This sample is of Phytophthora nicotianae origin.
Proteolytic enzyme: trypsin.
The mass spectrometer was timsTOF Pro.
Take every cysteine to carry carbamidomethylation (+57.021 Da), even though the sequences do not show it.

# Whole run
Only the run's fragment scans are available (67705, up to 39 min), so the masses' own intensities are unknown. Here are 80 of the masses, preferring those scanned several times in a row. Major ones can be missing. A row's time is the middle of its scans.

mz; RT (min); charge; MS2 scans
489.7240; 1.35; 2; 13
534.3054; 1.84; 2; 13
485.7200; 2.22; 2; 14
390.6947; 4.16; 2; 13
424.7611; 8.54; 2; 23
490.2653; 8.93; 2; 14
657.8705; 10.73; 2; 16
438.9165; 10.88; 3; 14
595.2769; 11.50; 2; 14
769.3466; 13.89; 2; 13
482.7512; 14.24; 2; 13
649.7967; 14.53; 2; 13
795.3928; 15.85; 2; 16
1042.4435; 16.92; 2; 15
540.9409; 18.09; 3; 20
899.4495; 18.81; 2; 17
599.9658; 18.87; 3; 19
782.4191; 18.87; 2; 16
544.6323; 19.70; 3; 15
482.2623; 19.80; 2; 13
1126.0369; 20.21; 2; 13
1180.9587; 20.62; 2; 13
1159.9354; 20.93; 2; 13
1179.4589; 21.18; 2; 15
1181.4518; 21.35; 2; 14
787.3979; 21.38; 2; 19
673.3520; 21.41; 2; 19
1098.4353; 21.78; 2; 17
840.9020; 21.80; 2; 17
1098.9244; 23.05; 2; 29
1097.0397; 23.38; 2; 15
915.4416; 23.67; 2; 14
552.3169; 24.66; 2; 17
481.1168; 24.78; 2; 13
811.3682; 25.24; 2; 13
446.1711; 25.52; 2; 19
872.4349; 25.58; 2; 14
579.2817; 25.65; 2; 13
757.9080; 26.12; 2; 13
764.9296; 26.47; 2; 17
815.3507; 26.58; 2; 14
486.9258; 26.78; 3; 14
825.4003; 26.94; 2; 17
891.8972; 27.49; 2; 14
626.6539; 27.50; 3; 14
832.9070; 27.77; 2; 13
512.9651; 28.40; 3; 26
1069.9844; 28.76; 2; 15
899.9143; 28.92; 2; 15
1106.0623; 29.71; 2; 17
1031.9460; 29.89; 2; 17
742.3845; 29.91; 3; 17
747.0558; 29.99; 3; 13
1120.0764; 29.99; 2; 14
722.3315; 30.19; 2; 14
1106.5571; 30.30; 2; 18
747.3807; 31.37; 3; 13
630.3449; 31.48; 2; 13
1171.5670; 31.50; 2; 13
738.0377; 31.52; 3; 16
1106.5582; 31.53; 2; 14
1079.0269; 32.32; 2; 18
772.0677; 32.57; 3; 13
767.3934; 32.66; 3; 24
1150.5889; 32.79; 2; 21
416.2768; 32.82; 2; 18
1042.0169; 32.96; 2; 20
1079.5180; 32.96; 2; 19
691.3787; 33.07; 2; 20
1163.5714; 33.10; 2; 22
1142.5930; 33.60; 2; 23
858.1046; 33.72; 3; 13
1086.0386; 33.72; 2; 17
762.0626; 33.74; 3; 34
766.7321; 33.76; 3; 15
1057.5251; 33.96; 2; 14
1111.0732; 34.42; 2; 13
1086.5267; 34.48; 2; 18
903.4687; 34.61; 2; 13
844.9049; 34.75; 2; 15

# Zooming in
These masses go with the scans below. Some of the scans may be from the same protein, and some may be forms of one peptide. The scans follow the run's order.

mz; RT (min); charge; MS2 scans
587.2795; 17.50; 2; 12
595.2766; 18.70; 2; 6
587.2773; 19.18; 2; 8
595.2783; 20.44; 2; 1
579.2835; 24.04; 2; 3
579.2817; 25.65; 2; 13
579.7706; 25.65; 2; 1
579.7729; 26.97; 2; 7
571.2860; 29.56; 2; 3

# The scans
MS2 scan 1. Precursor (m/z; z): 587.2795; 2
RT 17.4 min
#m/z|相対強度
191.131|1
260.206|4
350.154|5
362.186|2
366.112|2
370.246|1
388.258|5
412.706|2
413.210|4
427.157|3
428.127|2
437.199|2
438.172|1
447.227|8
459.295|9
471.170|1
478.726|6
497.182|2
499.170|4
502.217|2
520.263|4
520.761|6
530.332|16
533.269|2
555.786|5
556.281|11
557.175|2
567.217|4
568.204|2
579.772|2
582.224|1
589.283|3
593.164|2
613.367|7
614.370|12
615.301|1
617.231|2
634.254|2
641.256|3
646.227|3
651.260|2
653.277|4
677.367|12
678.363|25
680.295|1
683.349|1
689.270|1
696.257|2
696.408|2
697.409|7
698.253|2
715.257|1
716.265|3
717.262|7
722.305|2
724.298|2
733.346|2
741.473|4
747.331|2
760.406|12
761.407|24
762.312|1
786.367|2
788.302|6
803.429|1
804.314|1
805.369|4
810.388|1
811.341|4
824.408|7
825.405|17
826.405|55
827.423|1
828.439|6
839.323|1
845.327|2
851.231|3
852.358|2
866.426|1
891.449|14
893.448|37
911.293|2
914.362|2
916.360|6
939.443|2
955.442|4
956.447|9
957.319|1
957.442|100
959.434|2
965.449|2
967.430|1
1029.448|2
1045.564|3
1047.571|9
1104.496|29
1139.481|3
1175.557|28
Fragment assignments: 388.258 [y3] | 459.295 [y4] | 530.332 [y5] | 677.367 [y6] | 824.408 [y7] | 412.706 [y7++] | 955.442 [y8] | 350.154 [b3] | 715.257 [b6] | 914.362 [b8] | 370.246 [y3-H2O] | 613.367 [y6-CH4SO] | 760.406 [y7-CH4SO] | 891.449 [y8-CH4SO] | 722.305 [b7-CH4SO]
Matches:
- AFMM(ox)M(ox)AAQIK	0.90
Protein: Ras GTP-binding protein YPT1 (AM587_10017459, W2MVW7)

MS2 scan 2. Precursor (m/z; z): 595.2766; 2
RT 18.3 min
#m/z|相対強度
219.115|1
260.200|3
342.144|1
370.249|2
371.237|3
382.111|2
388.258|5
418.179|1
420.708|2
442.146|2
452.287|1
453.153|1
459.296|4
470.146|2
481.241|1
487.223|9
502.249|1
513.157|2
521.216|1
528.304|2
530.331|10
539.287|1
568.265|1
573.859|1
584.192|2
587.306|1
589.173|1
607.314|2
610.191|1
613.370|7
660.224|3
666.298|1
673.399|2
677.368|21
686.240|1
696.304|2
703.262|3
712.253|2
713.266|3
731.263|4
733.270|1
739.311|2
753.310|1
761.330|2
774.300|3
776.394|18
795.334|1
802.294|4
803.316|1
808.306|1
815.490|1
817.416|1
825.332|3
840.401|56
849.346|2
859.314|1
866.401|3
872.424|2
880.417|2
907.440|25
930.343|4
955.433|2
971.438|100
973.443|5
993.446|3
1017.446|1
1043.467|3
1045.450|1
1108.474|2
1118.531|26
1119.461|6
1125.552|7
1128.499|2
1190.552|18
Against scan 1, the neutral mass is about 15.99 Da heavier. Shared peaks include that scan's y3, y4, y5 and y6. Shifted by that mass, divided by the ion's charge: that scan's b6 to 731.263, b8 to 930.343, y7 to 840.401, y7++ to 420.708, y8 to 971.438.
Fragment assignments: 260.200 [y2] | 388.258 [y3] | 459.296 [y4] | 530.331 [y5] | 677.368 [y6] | 840.401 [y7] | 420.708 [y7++] | 971.438 [y8] | 1118.531 [y9] | 219.115 [b2] | 660.224 [b5] | 731.263 [b6] | 802.294 [b7] | 930.343 [b8] | 370.249 [y3-H2O] | 371.237 [y3-NH3] | 613.370 [y6-CH4SO] | 907.440 [y8-CH4SO] | 703.262 [a6] | 774.300 [a7] | 382.111 [int M(diox)M(ox)A] | 418.179 [int M(ox)AAQ] | 442.146 [int FMM(diox)] | 453.153 [int M(diox)M(ox)AA] | 513.157 [int MM(diox)M(ox)A]
Matches:
- AFMM(diox)M(ox)AAQIK	0.90
Protein: Ras GTP-binding protein YPT1 (AM587_10017459, W2MVW7)

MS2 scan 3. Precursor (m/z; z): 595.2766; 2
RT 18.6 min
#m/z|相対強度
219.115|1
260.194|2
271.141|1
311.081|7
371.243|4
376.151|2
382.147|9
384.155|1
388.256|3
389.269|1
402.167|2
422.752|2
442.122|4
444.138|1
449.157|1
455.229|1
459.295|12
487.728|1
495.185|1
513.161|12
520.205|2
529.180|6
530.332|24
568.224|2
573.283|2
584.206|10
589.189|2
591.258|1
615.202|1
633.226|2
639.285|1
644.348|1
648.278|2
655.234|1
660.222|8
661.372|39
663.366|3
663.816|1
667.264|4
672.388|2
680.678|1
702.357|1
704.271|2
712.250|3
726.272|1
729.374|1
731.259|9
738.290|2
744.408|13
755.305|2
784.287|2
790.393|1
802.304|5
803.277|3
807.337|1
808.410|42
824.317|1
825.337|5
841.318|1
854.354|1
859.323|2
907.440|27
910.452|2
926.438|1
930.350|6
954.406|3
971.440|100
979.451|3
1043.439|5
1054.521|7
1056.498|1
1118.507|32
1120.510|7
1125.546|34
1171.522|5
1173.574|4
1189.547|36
Same precursor as scan 2 and at about the same time. A modification may sit on another residue here, which would move the fragments between the two sites. The peaks in common include scan 2's b6, b7, b8, y3, y4, y5, y8 and y9.
Fragment assignments: 388.256 [y3] | 459.295 [y4] | 530.332 [y5] | 661.372 [y6] | 808.410 [y7] | 971.440 [y8] | 1118.507 [y9] | 219.115 [b2] | 382.147 [b3] | 529.180 [b4] | 660.222 [b5] | 731.259 [b6] | 802.304 [b7] | 930.350 [b8] | 1043.439 [b9] | 644.348 [y6-NH3] | 744.408 [y7-CH4SO] | 907.440 [y8-CH4SO] | 954.406 [y8-NH3] | 667.264 [b6-CH4SO] | 784.287 [b7-H2O] | 1189.547 [parent] | 271.141 [int AAQ]
Matches:
- AFM(diox)M(ox)MAAQIK	0.90
Protein: Ras GTP-binding protein YPT1 (AM587_10017459, W2MVW7)

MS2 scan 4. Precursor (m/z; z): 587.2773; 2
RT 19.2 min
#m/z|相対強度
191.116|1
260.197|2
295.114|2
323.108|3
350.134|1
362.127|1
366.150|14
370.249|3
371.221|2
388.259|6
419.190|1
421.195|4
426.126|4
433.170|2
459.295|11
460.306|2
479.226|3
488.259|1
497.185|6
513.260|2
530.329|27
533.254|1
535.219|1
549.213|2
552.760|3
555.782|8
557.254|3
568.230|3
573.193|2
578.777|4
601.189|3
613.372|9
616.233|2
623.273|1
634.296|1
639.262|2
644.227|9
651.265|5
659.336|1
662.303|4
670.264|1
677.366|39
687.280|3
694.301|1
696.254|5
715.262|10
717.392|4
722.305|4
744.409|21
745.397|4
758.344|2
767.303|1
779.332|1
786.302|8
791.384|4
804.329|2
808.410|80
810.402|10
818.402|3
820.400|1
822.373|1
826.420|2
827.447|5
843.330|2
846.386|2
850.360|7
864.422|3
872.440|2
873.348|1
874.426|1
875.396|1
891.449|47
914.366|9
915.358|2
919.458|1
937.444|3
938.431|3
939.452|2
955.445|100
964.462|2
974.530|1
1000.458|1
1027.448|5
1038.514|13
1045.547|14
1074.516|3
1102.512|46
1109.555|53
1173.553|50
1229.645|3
Same precursor as scan 1, but 2 min later. A modification may sit on another residue here, which would move the fragments between the two sites. Recurring here: that scan's b6, b8, y3, y4, y5, y6 and y8.
Fragment assignments: 260.197 [y2] | 388.259 [y3] | 459.295 [y4] | 530.329 [y5] | 677.366 [y6] | 808.410 [y7] | 955.445 [y8] | 1102.512 [y9] | 366.150 [b3] | 497.185 [b4] | 644.227 [b5] | 715.262 [b6] | 786.302 [b7] | 914.366 [b8] | 1027.448 [b9] | 370.249 [y3-H2O] | 613.372 [y6-CH4SO] | 744.409 [y7-CH4SO] | 791.384 [y7-NH3] | 891.449 [y8-CH4SO] | 938.431 [y8-NH3] | 1038.514 [y9-CH4SO] | 651.265 [b6-CH4SO] | 722.305 [b7-CH4SO] | 850.360 [b8-CH4SO] | 191.116 [a2] | 616.233 [a5] | 1173.553 [parent] | 295.114 [int FM(ox)] | 573.193 [int FM(ox)MM(ox)]
Matches:
- AFM(ox)MM(ox)AAQIK	0.99
Protein: Ras GTP-binding protein YPT1 (AM587_10017459, W2MVW7)

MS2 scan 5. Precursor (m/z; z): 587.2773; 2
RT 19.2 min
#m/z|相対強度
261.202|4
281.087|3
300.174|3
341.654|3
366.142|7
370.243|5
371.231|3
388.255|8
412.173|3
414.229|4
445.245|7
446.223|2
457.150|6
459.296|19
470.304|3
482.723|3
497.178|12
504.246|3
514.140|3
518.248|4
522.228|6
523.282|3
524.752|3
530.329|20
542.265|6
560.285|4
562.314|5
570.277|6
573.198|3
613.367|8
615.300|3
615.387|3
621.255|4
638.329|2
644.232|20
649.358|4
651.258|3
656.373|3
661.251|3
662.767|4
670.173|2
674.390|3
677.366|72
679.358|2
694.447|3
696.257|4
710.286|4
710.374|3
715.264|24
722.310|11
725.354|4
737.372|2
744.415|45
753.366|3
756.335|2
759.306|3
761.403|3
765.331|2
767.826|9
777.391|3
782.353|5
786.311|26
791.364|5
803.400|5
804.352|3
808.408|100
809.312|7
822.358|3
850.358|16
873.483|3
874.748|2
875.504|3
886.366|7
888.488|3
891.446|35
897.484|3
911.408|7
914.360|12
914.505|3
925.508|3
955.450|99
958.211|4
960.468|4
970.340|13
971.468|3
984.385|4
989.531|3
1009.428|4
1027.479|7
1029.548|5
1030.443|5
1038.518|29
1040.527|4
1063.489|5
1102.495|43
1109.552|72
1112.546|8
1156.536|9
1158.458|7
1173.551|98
Same precursor as scan 4 and at about the same time. Shared peaks include that scan's b8, y3, y4, y5, y6, y7, y8 and y9.
Fragment assignments: 388.255 [y3] | 459.296 [y4] | 530.329 [y5] | 677.366 [y6] | 808.408 [y7] | 955.450 [y8] | 1102.495 [y9] | 366.142 [b3] | 644.232 [b5] | 715.264 [b6] | 786.311 [b7] | 914.360 [b8] | 370.243 [y3-H2O] | 371.231 [y3-NH3] | 613.367 [y6-CH4SO] | 744.415 [y7-CH4SO] | 791.364 [y7-NH3] | 891.446 [y8-CH4SO] | 1038.518 [y9-CH4SO] | 850.358 [b8-CH4SO] | 1009.428 [b9-H2O] | 886.366 [a8] | 1173.551 [parent]
Matches:
- AFM(ox)MM(ox)AAQIK	0.99
Protein: Ras GTP-binding protein YPT1 (AM587_10017459, W2MVW7)

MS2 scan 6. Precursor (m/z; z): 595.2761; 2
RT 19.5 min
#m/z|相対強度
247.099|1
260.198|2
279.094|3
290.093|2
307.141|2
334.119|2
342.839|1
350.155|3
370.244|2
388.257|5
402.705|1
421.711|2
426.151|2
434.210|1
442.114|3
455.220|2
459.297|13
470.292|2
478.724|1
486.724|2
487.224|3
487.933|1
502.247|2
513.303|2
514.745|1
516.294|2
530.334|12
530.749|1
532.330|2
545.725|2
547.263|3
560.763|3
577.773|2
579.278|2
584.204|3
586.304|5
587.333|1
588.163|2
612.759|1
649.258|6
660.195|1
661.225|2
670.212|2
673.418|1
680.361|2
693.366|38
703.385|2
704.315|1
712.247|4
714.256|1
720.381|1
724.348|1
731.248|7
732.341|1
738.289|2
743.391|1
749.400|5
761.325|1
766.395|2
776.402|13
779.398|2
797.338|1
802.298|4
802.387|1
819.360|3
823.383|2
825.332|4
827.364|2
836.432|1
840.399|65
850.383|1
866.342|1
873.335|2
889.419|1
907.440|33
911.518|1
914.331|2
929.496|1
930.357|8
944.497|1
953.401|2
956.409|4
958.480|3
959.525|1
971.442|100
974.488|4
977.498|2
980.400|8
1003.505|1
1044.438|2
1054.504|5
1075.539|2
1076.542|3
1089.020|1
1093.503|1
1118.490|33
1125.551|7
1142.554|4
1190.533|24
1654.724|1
Same precursor as scan 2. A modification may sit on another residue here, which would move the fragments between the two sites. Recurring here: scan 2's b7, b8, y2, y3, y4, y5, y7 and y8.
Fragment assignments: 260.198 [y2] | 388.257 [y3] | 459.297 [y4] | 530.334 [y5] | 693.366 [y6] | 840.399 [y7] | 971.442 [y8] | 350.155 [b3] | 802.298 [b7] | 930.357 [b8] | 370.244 [y3-H2O] | 513.303 [y5-NH3] | 776.402 [y7-CH4SO] | 907.440 [y8-CH4SO] | 426.151 [int FMM(ox)] | 442.114 [int MM(ox)M(diox)]
Matches:
- AFMM(ox)M(diox)AAQIK	0.90
Protein: Ras GTP-binding protein YPT1 (AM587_10017459, W2MVW7)

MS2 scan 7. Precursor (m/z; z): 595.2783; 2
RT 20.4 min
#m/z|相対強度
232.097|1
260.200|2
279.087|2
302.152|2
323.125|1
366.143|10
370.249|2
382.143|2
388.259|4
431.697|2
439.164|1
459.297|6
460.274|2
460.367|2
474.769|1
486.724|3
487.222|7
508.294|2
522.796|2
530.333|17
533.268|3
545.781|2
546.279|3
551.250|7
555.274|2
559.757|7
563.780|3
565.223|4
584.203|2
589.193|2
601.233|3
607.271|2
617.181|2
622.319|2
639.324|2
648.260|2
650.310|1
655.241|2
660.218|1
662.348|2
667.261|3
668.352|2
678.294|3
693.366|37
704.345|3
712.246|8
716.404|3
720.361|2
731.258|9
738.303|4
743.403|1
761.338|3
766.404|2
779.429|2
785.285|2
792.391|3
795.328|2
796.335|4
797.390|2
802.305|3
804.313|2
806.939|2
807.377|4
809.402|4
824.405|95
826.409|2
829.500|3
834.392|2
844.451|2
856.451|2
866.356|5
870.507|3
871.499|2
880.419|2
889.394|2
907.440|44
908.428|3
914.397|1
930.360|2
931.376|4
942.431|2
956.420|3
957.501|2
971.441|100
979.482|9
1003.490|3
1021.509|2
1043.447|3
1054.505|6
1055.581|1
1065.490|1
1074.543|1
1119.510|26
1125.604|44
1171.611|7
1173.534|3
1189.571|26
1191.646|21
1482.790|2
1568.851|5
Same precursor as scan 2, but 2 min later. A modification may sit on another residue here, which would move the fragments between the two sites. Recurring here: scan 2's b6, b7, b8, y2, y3, y4, y5 and y8.
Fragment assignments: 260.200 [y2] | 388.259 [y3] | 459.297 [y4] | 530.333 [y5] | 693.366 [y6] | 824.405 [y7] | 971.441 [y8] | 559.757 [y9++] | 660.218 [b5] | 731.258 [b6] | 802.305 [b7] | 930.360 [b8] | 1043.447 [b9] | 370.249 [y3-H2O] | 807.377 [y7-NH3] | 907.440 [y8-CH4SO] | 551.250 [y9-NH3++] | 302.152 [b3-CH4SO] | 667.261 [b6-CH4SO] | 738.303 [b7-CH4SO] | 866.356 [b8-CH4SO] | 279.087 [int M(ox)M]
Matches:
- AFM(ox)MM(diox)AAQIK	0.90
Protein: Ras GTP-binding protein YPT1 (AM587_10017459, W2MVW7)

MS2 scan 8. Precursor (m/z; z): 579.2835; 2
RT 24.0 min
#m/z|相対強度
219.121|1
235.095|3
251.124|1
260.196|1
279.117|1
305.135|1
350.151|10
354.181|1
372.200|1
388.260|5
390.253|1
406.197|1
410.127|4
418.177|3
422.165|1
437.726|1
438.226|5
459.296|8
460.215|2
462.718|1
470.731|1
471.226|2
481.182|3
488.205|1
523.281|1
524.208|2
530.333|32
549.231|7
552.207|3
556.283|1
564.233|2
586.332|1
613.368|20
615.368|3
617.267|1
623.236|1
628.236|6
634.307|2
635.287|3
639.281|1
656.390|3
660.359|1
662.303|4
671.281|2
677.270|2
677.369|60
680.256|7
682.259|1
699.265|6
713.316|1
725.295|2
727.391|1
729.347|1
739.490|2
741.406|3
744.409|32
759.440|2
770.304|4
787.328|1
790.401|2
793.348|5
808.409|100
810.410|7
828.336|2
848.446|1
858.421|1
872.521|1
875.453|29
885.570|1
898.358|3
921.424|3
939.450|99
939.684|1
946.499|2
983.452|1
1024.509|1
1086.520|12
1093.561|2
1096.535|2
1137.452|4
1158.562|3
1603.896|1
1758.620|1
Relative to scan 4, this peptide measures about 15.99 Da lighter. Shared peaks include that scan's y2, y3, y4, y5, y6 and y7. Moved by the same mass: that scan's b5 to 628.236, b6 to 699.265, b7 to 770.304, b8 to 898.358, y8 to 939.450.
Fragment assignments: 260.196 [y2] | 388.260 [y3] | 459.296 [y4] | 530.333 [y5] | 677.369 [y6] | 808.409 [y7] | 939.450 [y8] | 1086.520 [y9] | 350.151 [b3] | 628.236 [b5] | 699.265 [b6] | 770.304 [b7] | 898.358 [b8] | 613.368 [y6-CH4SO] | 744.409 [y7-CH4SO] | 875.453 [y8-CH4SO] | 564.233 [b5-CH4SO] | 251.124 [int FM-CO] | 279.117 [int FM] | 410.127 [int MMM(ox)] | 418.177 [int M(ox)AAQ]
Matches:
- AFMMM(ox)AAQIK	0.99
Protein: Ras GTP-binding protein YPT1 (AM587_10017459, W2MVW7)

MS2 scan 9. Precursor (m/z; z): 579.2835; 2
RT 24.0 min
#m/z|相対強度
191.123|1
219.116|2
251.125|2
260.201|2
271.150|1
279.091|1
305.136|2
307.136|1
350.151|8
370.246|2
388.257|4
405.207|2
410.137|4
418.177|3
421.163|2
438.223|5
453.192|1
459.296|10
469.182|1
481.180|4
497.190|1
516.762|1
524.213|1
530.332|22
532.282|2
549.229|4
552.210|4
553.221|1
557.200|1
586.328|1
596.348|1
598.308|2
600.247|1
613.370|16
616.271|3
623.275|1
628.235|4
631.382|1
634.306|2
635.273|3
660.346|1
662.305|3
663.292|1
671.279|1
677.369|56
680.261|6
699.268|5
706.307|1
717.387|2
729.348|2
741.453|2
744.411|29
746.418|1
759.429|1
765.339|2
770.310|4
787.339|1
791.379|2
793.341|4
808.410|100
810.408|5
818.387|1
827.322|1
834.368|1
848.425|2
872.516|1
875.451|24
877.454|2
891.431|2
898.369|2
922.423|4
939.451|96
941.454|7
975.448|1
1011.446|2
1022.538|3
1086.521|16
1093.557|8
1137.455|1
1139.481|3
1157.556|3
Same precursor as scan 8 and at about the same time. The peaks in common include scan 8's y2, y3, y4, y5, y6, y7, y8 and y9.
Fragment assignments: 260.201 [y2] | 388.257 [y3] | 459.296 [y4] | 530.332 [y5] | 677.369 [y6] | 808.410 [y7] | 939.451 [y8] | 1086.521 [y9] | 219.116 [b2] | 350.151 [b3] | 628.235 [b5] | 699.268 [b6] | 770.310 [b7] | 898.369 [b8] | 1011.446 [b9] | 370.246 [y3-H2O] | 613.370 [y6-CH4SO] | 660.346 [y6-NH3] | 744.411 [y7-CH4SO] | 791.379 [y7-NH3] | 875.451 [y8-CH4SO] | 922.423 [y8-NH3] | 635.273 [b6-CH4SO] | 706.307 [b7-CH4SO] | 834.368 [b8-CH4SO] | 671.279 [a6] | 1157.556 [parent] | 418.177 [int M(ox)AAQ] | 421.163 [int MM(ox)AA]
Matches:
- AFMMM(ox)AAQIK	0.99
Protein: Ras GTP-binding protein YPT1 (AM587_10017459, W2MVW7)

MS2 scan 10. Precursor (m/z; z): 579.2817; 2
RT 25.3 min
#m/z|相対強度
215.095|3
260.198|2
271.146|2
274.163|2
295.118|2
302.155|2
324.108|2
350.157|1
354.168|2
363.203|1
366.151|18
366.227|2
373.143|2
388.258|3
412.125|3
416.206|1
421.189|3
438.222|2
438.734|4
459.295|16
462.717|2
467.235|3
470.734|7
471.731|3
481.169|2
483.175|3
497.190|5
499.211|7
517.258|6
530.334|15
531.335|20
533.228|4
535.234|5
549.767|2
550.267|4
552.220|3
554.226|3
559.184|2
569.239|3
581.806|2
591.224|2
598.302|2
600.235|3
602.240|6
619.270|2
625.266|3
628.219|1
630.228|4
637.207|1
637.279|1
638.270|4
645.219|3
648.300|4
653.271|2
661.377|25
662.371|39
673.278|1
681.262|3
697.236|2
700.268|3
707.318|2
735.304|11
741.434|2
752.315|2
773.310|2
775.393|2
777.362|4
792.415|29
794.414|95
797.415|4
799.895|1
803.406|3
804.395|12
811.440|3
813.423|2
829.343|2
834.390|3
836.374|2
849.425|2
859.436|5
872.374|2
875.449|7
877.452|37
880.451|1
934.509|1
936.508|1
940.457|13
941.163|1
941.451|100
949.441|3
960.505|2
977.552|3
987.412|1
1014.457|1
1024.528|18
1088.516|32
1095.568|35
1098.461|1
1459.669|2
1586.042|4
The same precursor as scan 8. A modification may sit on another residue here, which would move the fragments between the two sites. Shared peaks include that scan's y2, y3, y4 and y5.
Fragment assignments: 260.198 [y2] | 388.258 [y3] | 459.295 [y4] | 530.334 [y5] | 661.377 [y6] | 792.415 [y7] | 366.151 [b3] | 497.190 [b4] | 775.393 [y7-NH3] | 875.449 [y8-CH4SO] | 681.262 [b6-H2O]
Matches:
- AFM(ox)MMAAQIK	0.99
Protein: Ras GTP-binding protein YPT1 (AM587_10017459, W2MVW7)

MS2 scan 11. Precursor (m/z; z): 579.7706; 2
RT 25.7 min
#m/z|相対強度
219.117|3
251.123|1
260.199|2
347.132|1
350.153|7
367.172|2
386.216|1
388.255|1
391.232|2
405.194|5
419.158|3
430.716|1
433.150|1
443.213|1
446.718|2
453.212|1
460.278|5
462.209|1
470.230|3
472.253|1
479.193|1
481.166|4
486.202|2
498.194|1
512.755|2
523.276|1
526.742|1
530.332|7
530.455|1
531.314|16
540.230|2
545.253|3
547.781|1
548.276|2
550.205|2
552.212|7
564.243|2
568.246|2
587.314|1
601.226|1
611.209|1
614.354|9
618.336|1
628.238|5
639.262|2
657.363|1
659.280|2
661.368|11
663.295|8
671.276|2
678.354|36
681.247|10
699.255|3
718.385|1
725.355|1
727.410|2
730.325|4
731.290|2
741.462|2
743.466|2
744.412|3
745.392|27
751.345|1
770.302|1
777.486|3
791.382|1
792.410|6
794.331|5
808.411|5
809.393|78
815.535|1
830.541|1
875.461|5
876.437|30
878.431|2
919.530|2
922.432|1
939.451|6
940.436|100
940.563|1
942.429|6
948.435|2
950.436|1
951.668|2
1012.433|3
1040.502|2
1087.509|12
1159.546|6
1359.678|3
Compared with scan 8, the neutral mass is about 0.97 Da heavier. Shared peaks include that scan's b3, b5, b6, b7 and y2. Moved by the same mass: scan 8's y4 to 460.278, y5 to 531.314, y6 to 678.354, y7 to 809.393, y8 to 940.436.
Fragment assignments: 260.199 [y2] | 460.278 [y4] | 531.314 [y5] | 678.354 [y6] | 809.393 [y7] | 405.194 [y7++] | 940.436 [y8] | 1087.509 [y9] | 219.117 [b2] | 350.153 [b3] | 628.238 [b5] | 699.255 [b6] | 770.302 [b7] | 1012.433 [b9] | 614.354 [y6-CH4SO] | 745.392 [y7-CH4SO] | 876.437 [y8-CH4SO] | 462.209 [y8-NH3++] | 681.247 [b6-H2O] | 948.435 [b9-CH4SO] | 671.276 [a6] | 419.158 [int M(ox)AAQ(deam)] | 481.166 [int MMM(ox)A]
Matches:
- AFMMM(ox)AAQ(deam)IK	0.95
Protein: Ras GTP-binding protein YPT1 (AM587_10017459, W2MVW7)

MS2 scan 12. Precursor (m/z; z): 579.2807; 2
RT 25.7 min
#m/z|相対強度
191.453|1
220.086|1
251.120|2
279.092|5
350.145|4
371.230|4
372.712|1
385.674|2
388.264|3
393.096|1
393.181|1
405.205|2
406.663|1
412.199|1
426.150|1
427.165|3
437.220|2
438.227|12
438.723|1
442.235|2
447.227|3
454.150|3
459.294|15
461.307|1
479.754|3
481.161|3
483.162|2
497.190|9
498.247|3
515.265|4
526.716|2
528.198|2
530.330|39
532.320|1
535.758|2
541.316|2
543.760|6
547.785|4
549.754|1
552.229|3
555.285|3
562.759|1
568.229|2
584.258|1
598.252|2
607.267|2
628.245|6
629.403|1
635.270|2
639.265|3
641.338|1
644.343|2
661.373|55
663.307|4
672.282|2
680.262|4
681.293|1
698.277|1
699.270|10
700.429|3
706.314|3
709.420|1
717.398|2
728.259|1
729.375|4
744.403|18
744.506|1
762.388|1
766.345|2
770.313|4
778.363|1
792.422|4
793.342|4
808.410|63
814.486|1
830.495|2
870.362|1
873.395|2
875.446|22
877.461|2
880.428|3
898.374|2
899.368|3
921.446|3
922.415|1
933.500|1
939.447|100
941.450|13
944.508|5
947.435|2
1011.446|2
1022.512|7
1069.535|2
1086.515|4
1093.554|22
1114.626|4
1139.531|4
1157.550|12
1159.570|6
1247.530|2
Same precursor as scan 10 and at about the same time. A modification may sit on another residue here, which would move the fragments between the two sites. Recurring here: that scan's b4, y4, y5 and y6.
Fragment assignments: 459.294 [y4] | 530.330 [y5] | 661.373 [y6] | 808.410 [y7] | 939.447 [y8] | 1086.515 [y9] | 543.760 [y9++] | 497.190 [b4] | 699.270 [b6] | 770.313 [b7] | 898.374 [b8] | 1011.446 [b9] | 371.230 [y3-NH3] | 644.343 [y6-NH3] | 875.446 [y8-CH4SO] | 922.415 [y8-NH3] | 1022.512 [y9-CH4SO] | 635.270 [b6-CH4SO] | 1157.550 [parent] | 426.150 [int FMM(ox)] | 481.161 [int MM(ox)MA]
Matches:
- AFMM(ox)MAAQIK	0.98
Protein: Ras GTP-binding protein YPT1 (AM587_10017459, W2MVW7)

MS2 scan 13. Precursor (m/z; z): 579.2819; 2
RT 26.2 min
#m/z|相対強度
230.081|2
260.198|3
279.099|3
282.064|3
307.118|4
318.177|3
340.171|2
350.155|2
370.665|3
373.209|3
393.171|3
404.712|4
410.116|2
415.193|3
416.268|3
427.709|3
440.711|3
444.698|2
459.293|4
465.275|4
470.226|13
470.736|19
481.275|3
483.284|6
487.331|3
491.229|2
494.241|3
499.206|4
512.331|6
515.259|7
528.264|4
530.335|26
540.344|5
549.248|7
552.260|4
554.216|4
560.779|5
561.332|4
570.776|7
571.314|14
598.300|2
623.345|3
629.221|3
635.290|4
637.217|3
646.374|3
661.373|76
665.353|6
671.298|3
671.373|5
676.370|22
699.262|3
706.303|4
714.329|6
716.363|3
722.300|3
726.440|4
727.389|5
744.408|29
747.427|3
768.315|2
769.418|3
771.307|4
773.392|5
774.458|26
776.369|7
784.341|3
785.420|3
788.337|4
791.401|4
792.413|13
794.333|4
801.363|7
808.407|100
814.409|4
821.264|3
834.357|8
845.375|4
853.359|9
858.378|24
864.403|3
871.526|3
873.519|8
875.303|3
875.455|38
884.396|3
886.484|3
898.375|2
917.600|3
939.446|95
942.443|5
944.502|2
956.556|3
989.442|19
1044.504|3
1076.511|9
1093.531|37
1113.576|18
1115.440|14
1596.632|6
The same precursor as scan 10. A modification may sit on another residue here, which would move the fragments between the two sites. Shared peaks include scan 10's y2, y4, y5 and y6.
Fragment assignments: 260.198 [y2] | 459.293 [y4] | 530.335 [y5] | 661.373 [y6] | 808.407 [y7] | 404.712 [y7++] | 939.446 [y8] | 470.226 [y8++] | 350.155 [b3] | 699.262 [b6] | 898.375 [b8] | 744.408 [y7-CH4SO] | 875.455 [y8-CH4SO] | 706.303 [b7-CH4SO] | 570.776 [parent-NH3++]
Matches:
- AFMM(ox)MAAQIK	0.98
Protein: Ras GTP-binding protein YPT1 (AM587_10017459, W2MVW7)

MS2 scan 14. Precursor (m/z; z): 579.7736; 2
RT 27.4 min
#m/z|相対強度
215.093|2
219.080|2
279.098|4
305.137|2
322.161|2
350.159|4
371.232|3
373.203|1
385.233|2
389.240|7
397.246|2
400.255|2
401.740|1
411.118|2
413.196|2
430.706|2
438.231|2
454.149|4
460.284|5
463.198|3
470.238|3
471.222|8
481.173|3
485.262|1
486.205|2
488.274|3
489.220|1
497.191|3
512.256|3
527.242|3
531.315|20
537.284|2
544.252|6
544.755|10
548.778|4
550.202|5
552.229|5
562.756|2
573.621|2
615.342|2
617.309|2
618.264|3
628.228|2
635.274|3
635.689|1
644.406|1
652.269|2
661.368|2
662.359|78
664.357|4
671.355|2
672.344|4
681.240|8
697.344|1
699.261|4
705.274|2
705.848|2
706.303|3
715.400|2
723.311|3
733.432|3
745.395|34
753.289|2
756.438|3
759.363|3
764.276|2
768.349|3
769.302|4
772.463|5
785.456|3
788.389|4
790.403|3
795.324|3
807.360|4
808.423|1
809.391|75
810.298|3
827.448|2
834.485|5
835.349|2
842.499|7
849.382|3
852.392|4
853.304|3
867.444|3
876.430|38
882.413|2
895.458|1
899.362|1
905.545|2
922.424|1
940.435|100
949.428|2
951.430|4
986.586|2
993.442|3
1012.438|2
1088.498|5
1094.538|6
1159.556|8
Same precursor as scan 11, but 2 min later. A modification may sit on another residue here, which would move the fragments between the two sites. Shared peaks include scan 11's b3, b5, b6, b9, y4, y5, y7 and y8.
Fragment assignments: 389.240 [y3] | 460.284 [y4] | 531.315 [y5] | 662.359 [y6] | 809.391 [y7] | 940.435 [y8] | 544.252 [y9++] | 350.159 [b3] | 497.191 [b4] | 628.228 [b5] | 699.261 [b6] | 899.362 [b8] | 1012.438 [b9] | 371.232 [y3-H2O] | 745.395 [y7-CH4SO] | 876.430 [y8-CH4SO] | 512.256 [y9-CH4SO++] | 635.274 [b6-CH4SO] | 835.349 [b8-CH4SO] | 322.161 [a3]
Matches:
- AFMM(ox)MAAQ(deam)IK	0.98
Protein: Ras GTP-binding protein YPT1 (AM587_10017459, W2MVW7)

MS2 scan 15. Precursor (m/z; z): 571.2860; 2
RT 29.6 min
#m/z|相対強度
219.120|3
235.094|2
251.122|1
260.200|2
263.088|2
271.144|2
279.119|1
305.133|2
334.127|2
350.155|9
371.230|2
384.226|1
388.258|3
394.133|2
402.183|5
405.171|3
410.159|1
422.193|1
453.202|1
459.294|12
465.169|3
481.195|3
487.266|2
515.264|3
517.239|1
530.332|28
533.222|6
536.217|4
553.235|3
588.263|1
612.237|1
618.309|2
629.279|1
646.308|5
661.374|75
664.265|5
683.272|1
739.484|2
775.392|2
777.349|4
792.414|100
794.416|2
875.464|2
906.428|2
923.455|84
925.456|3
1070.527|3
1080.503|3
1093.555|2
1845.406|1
Compared with scan 12, this peptide measures about 15.99 Da lighter. Shared peaks include that scan's y4, y5 and y6. Moved by the same mass: that scan's b4 to 481.195, b6 to 683.272, y7 to 792.414, y8 to 923.455, y9 to 1070.527.
Fragment assignments: 260.200 [y2] | 388.258 [y3] | 459.294 [y4] | 530.332 [y5] | 661.374 [y6] | 792.414 [y7] | 923.455 [y8] | 1070.527 [y9] | 350.155 [b3] | 481.195 [b4] | 612.237 [b5] | 683.272 [b6] | 371.230 [y3-NH3] | 775.392 [y7-NH3] | 906.428 [y8-NH3] | 453.202 [a4] | 235.094 [int MM-CO] | 251.122 [int FM-CO] | 263.088 [int MM] | 279.119 [int FM] | 334.127 [int MMA] | 384.226 [int AAQI] | 394.133 [int MMM] | 402.183 [int MAAQ] | 410.159 [int FMM] | 465.169 [int MMMA]
Matches:
- AFMMMAAQIK	0.99
Protein: Ras GTP-binding protein YPT1 (AM587_10017459, W2MVW7)

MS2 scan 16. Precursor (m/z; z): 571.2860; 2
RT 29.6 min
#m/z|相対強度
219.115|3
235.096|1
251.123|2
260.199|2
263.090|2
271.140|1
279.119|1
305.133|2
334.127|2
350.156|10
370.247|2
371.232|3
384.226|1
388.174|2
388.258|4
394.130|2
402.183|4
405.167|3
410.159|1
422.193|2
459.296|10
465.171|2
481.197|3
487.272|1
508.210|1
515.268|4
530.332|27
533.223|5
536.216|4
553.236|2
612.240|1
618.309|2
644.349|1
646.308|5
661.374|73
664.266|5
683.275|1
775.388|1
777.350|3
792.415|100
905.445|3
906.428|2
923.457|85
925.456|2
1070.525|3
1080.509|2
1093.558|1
Same precursor as scan 15 and at about the same time. The peaks in common include that scan's y2, y3, y4, y5, y6, y7, y8 and y9.
Fragment assignments: 260.199 [y2] | 388.258 [y3] | 459.296 [y4] | 530.332 [y5] | 661.374 [y6] | 792.415 [y7] | 923.457 [y8] | 1070.525 [y9] | 219.115 [b2] | 350.156 [b3] | 481.197 [b4] | 612.240 [b5] | 683.275 [b6] | 370.247 [y3-H2O] | 371.232 [y3-NH3] | 644.349 [y6-NH3] | 775.388 [y7-NH3] | 906.428 [y8-NH3] | 235.096 [int MM-CO] | 251.123 [int FM-CO] | 263.090 [int MM] | 271.140 [int AAQ] | 279.119 [int FM] | 334.127 [int MMA] | 384.226 [int AAQI] | 394.130 [int MMM] | 402.183 [int MAAQ] | 405.167 [int MMAA] | 410.159 [int FMM] | 465.171 [int MMMA]
Matches:
- AFMMMAAQIK	0.99
Protein: Ras GTP-binding protein YPT1 (AM587_10017459, W2MVW7)

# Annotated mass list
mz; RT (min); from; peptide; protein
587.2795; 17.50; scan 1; AFMM(ox)M(ox)AAQIK; Ras GTP-binding protein YPT1 (W2MVW7)
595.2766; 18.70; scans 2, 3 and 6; AFM(diox)M(ox)MAAQIK; Ras GTP-binding protein YPT1 (W2MVW7)
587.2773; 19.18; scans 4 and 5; AFM(ox)MM(ox)AAQIK; Ras GTP-binding protein YPT1 (W2MVW7)
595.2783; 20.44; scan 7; AFM(ox)MM(diox)AAQIK; Ras GTP-binding protein YPT1 (W2MVW7)
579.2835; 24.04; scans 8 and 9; AFMMM(ox)AAQIK; Ras GTP-binding protein YPT1 (W2MVW7)
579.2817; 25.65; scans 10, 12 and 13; AFM(ox)MMAAQIK; Ras GTP-binding protein YPT1 (W2MVW7)
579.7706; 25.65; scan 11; AFMMM(ox)AAQ(deam)IK; Ras GTP-binding protein YPT1 (W2MVW7)
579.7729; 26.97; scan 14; AFMM(ox)MAAQ(deam)IK; Ras GTP-binding protein YPT1 (W2MVW7)
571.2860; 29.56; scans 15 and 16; AFMMMAAQIK; Ras GTP-binding protein YPT1 (W2MVW7)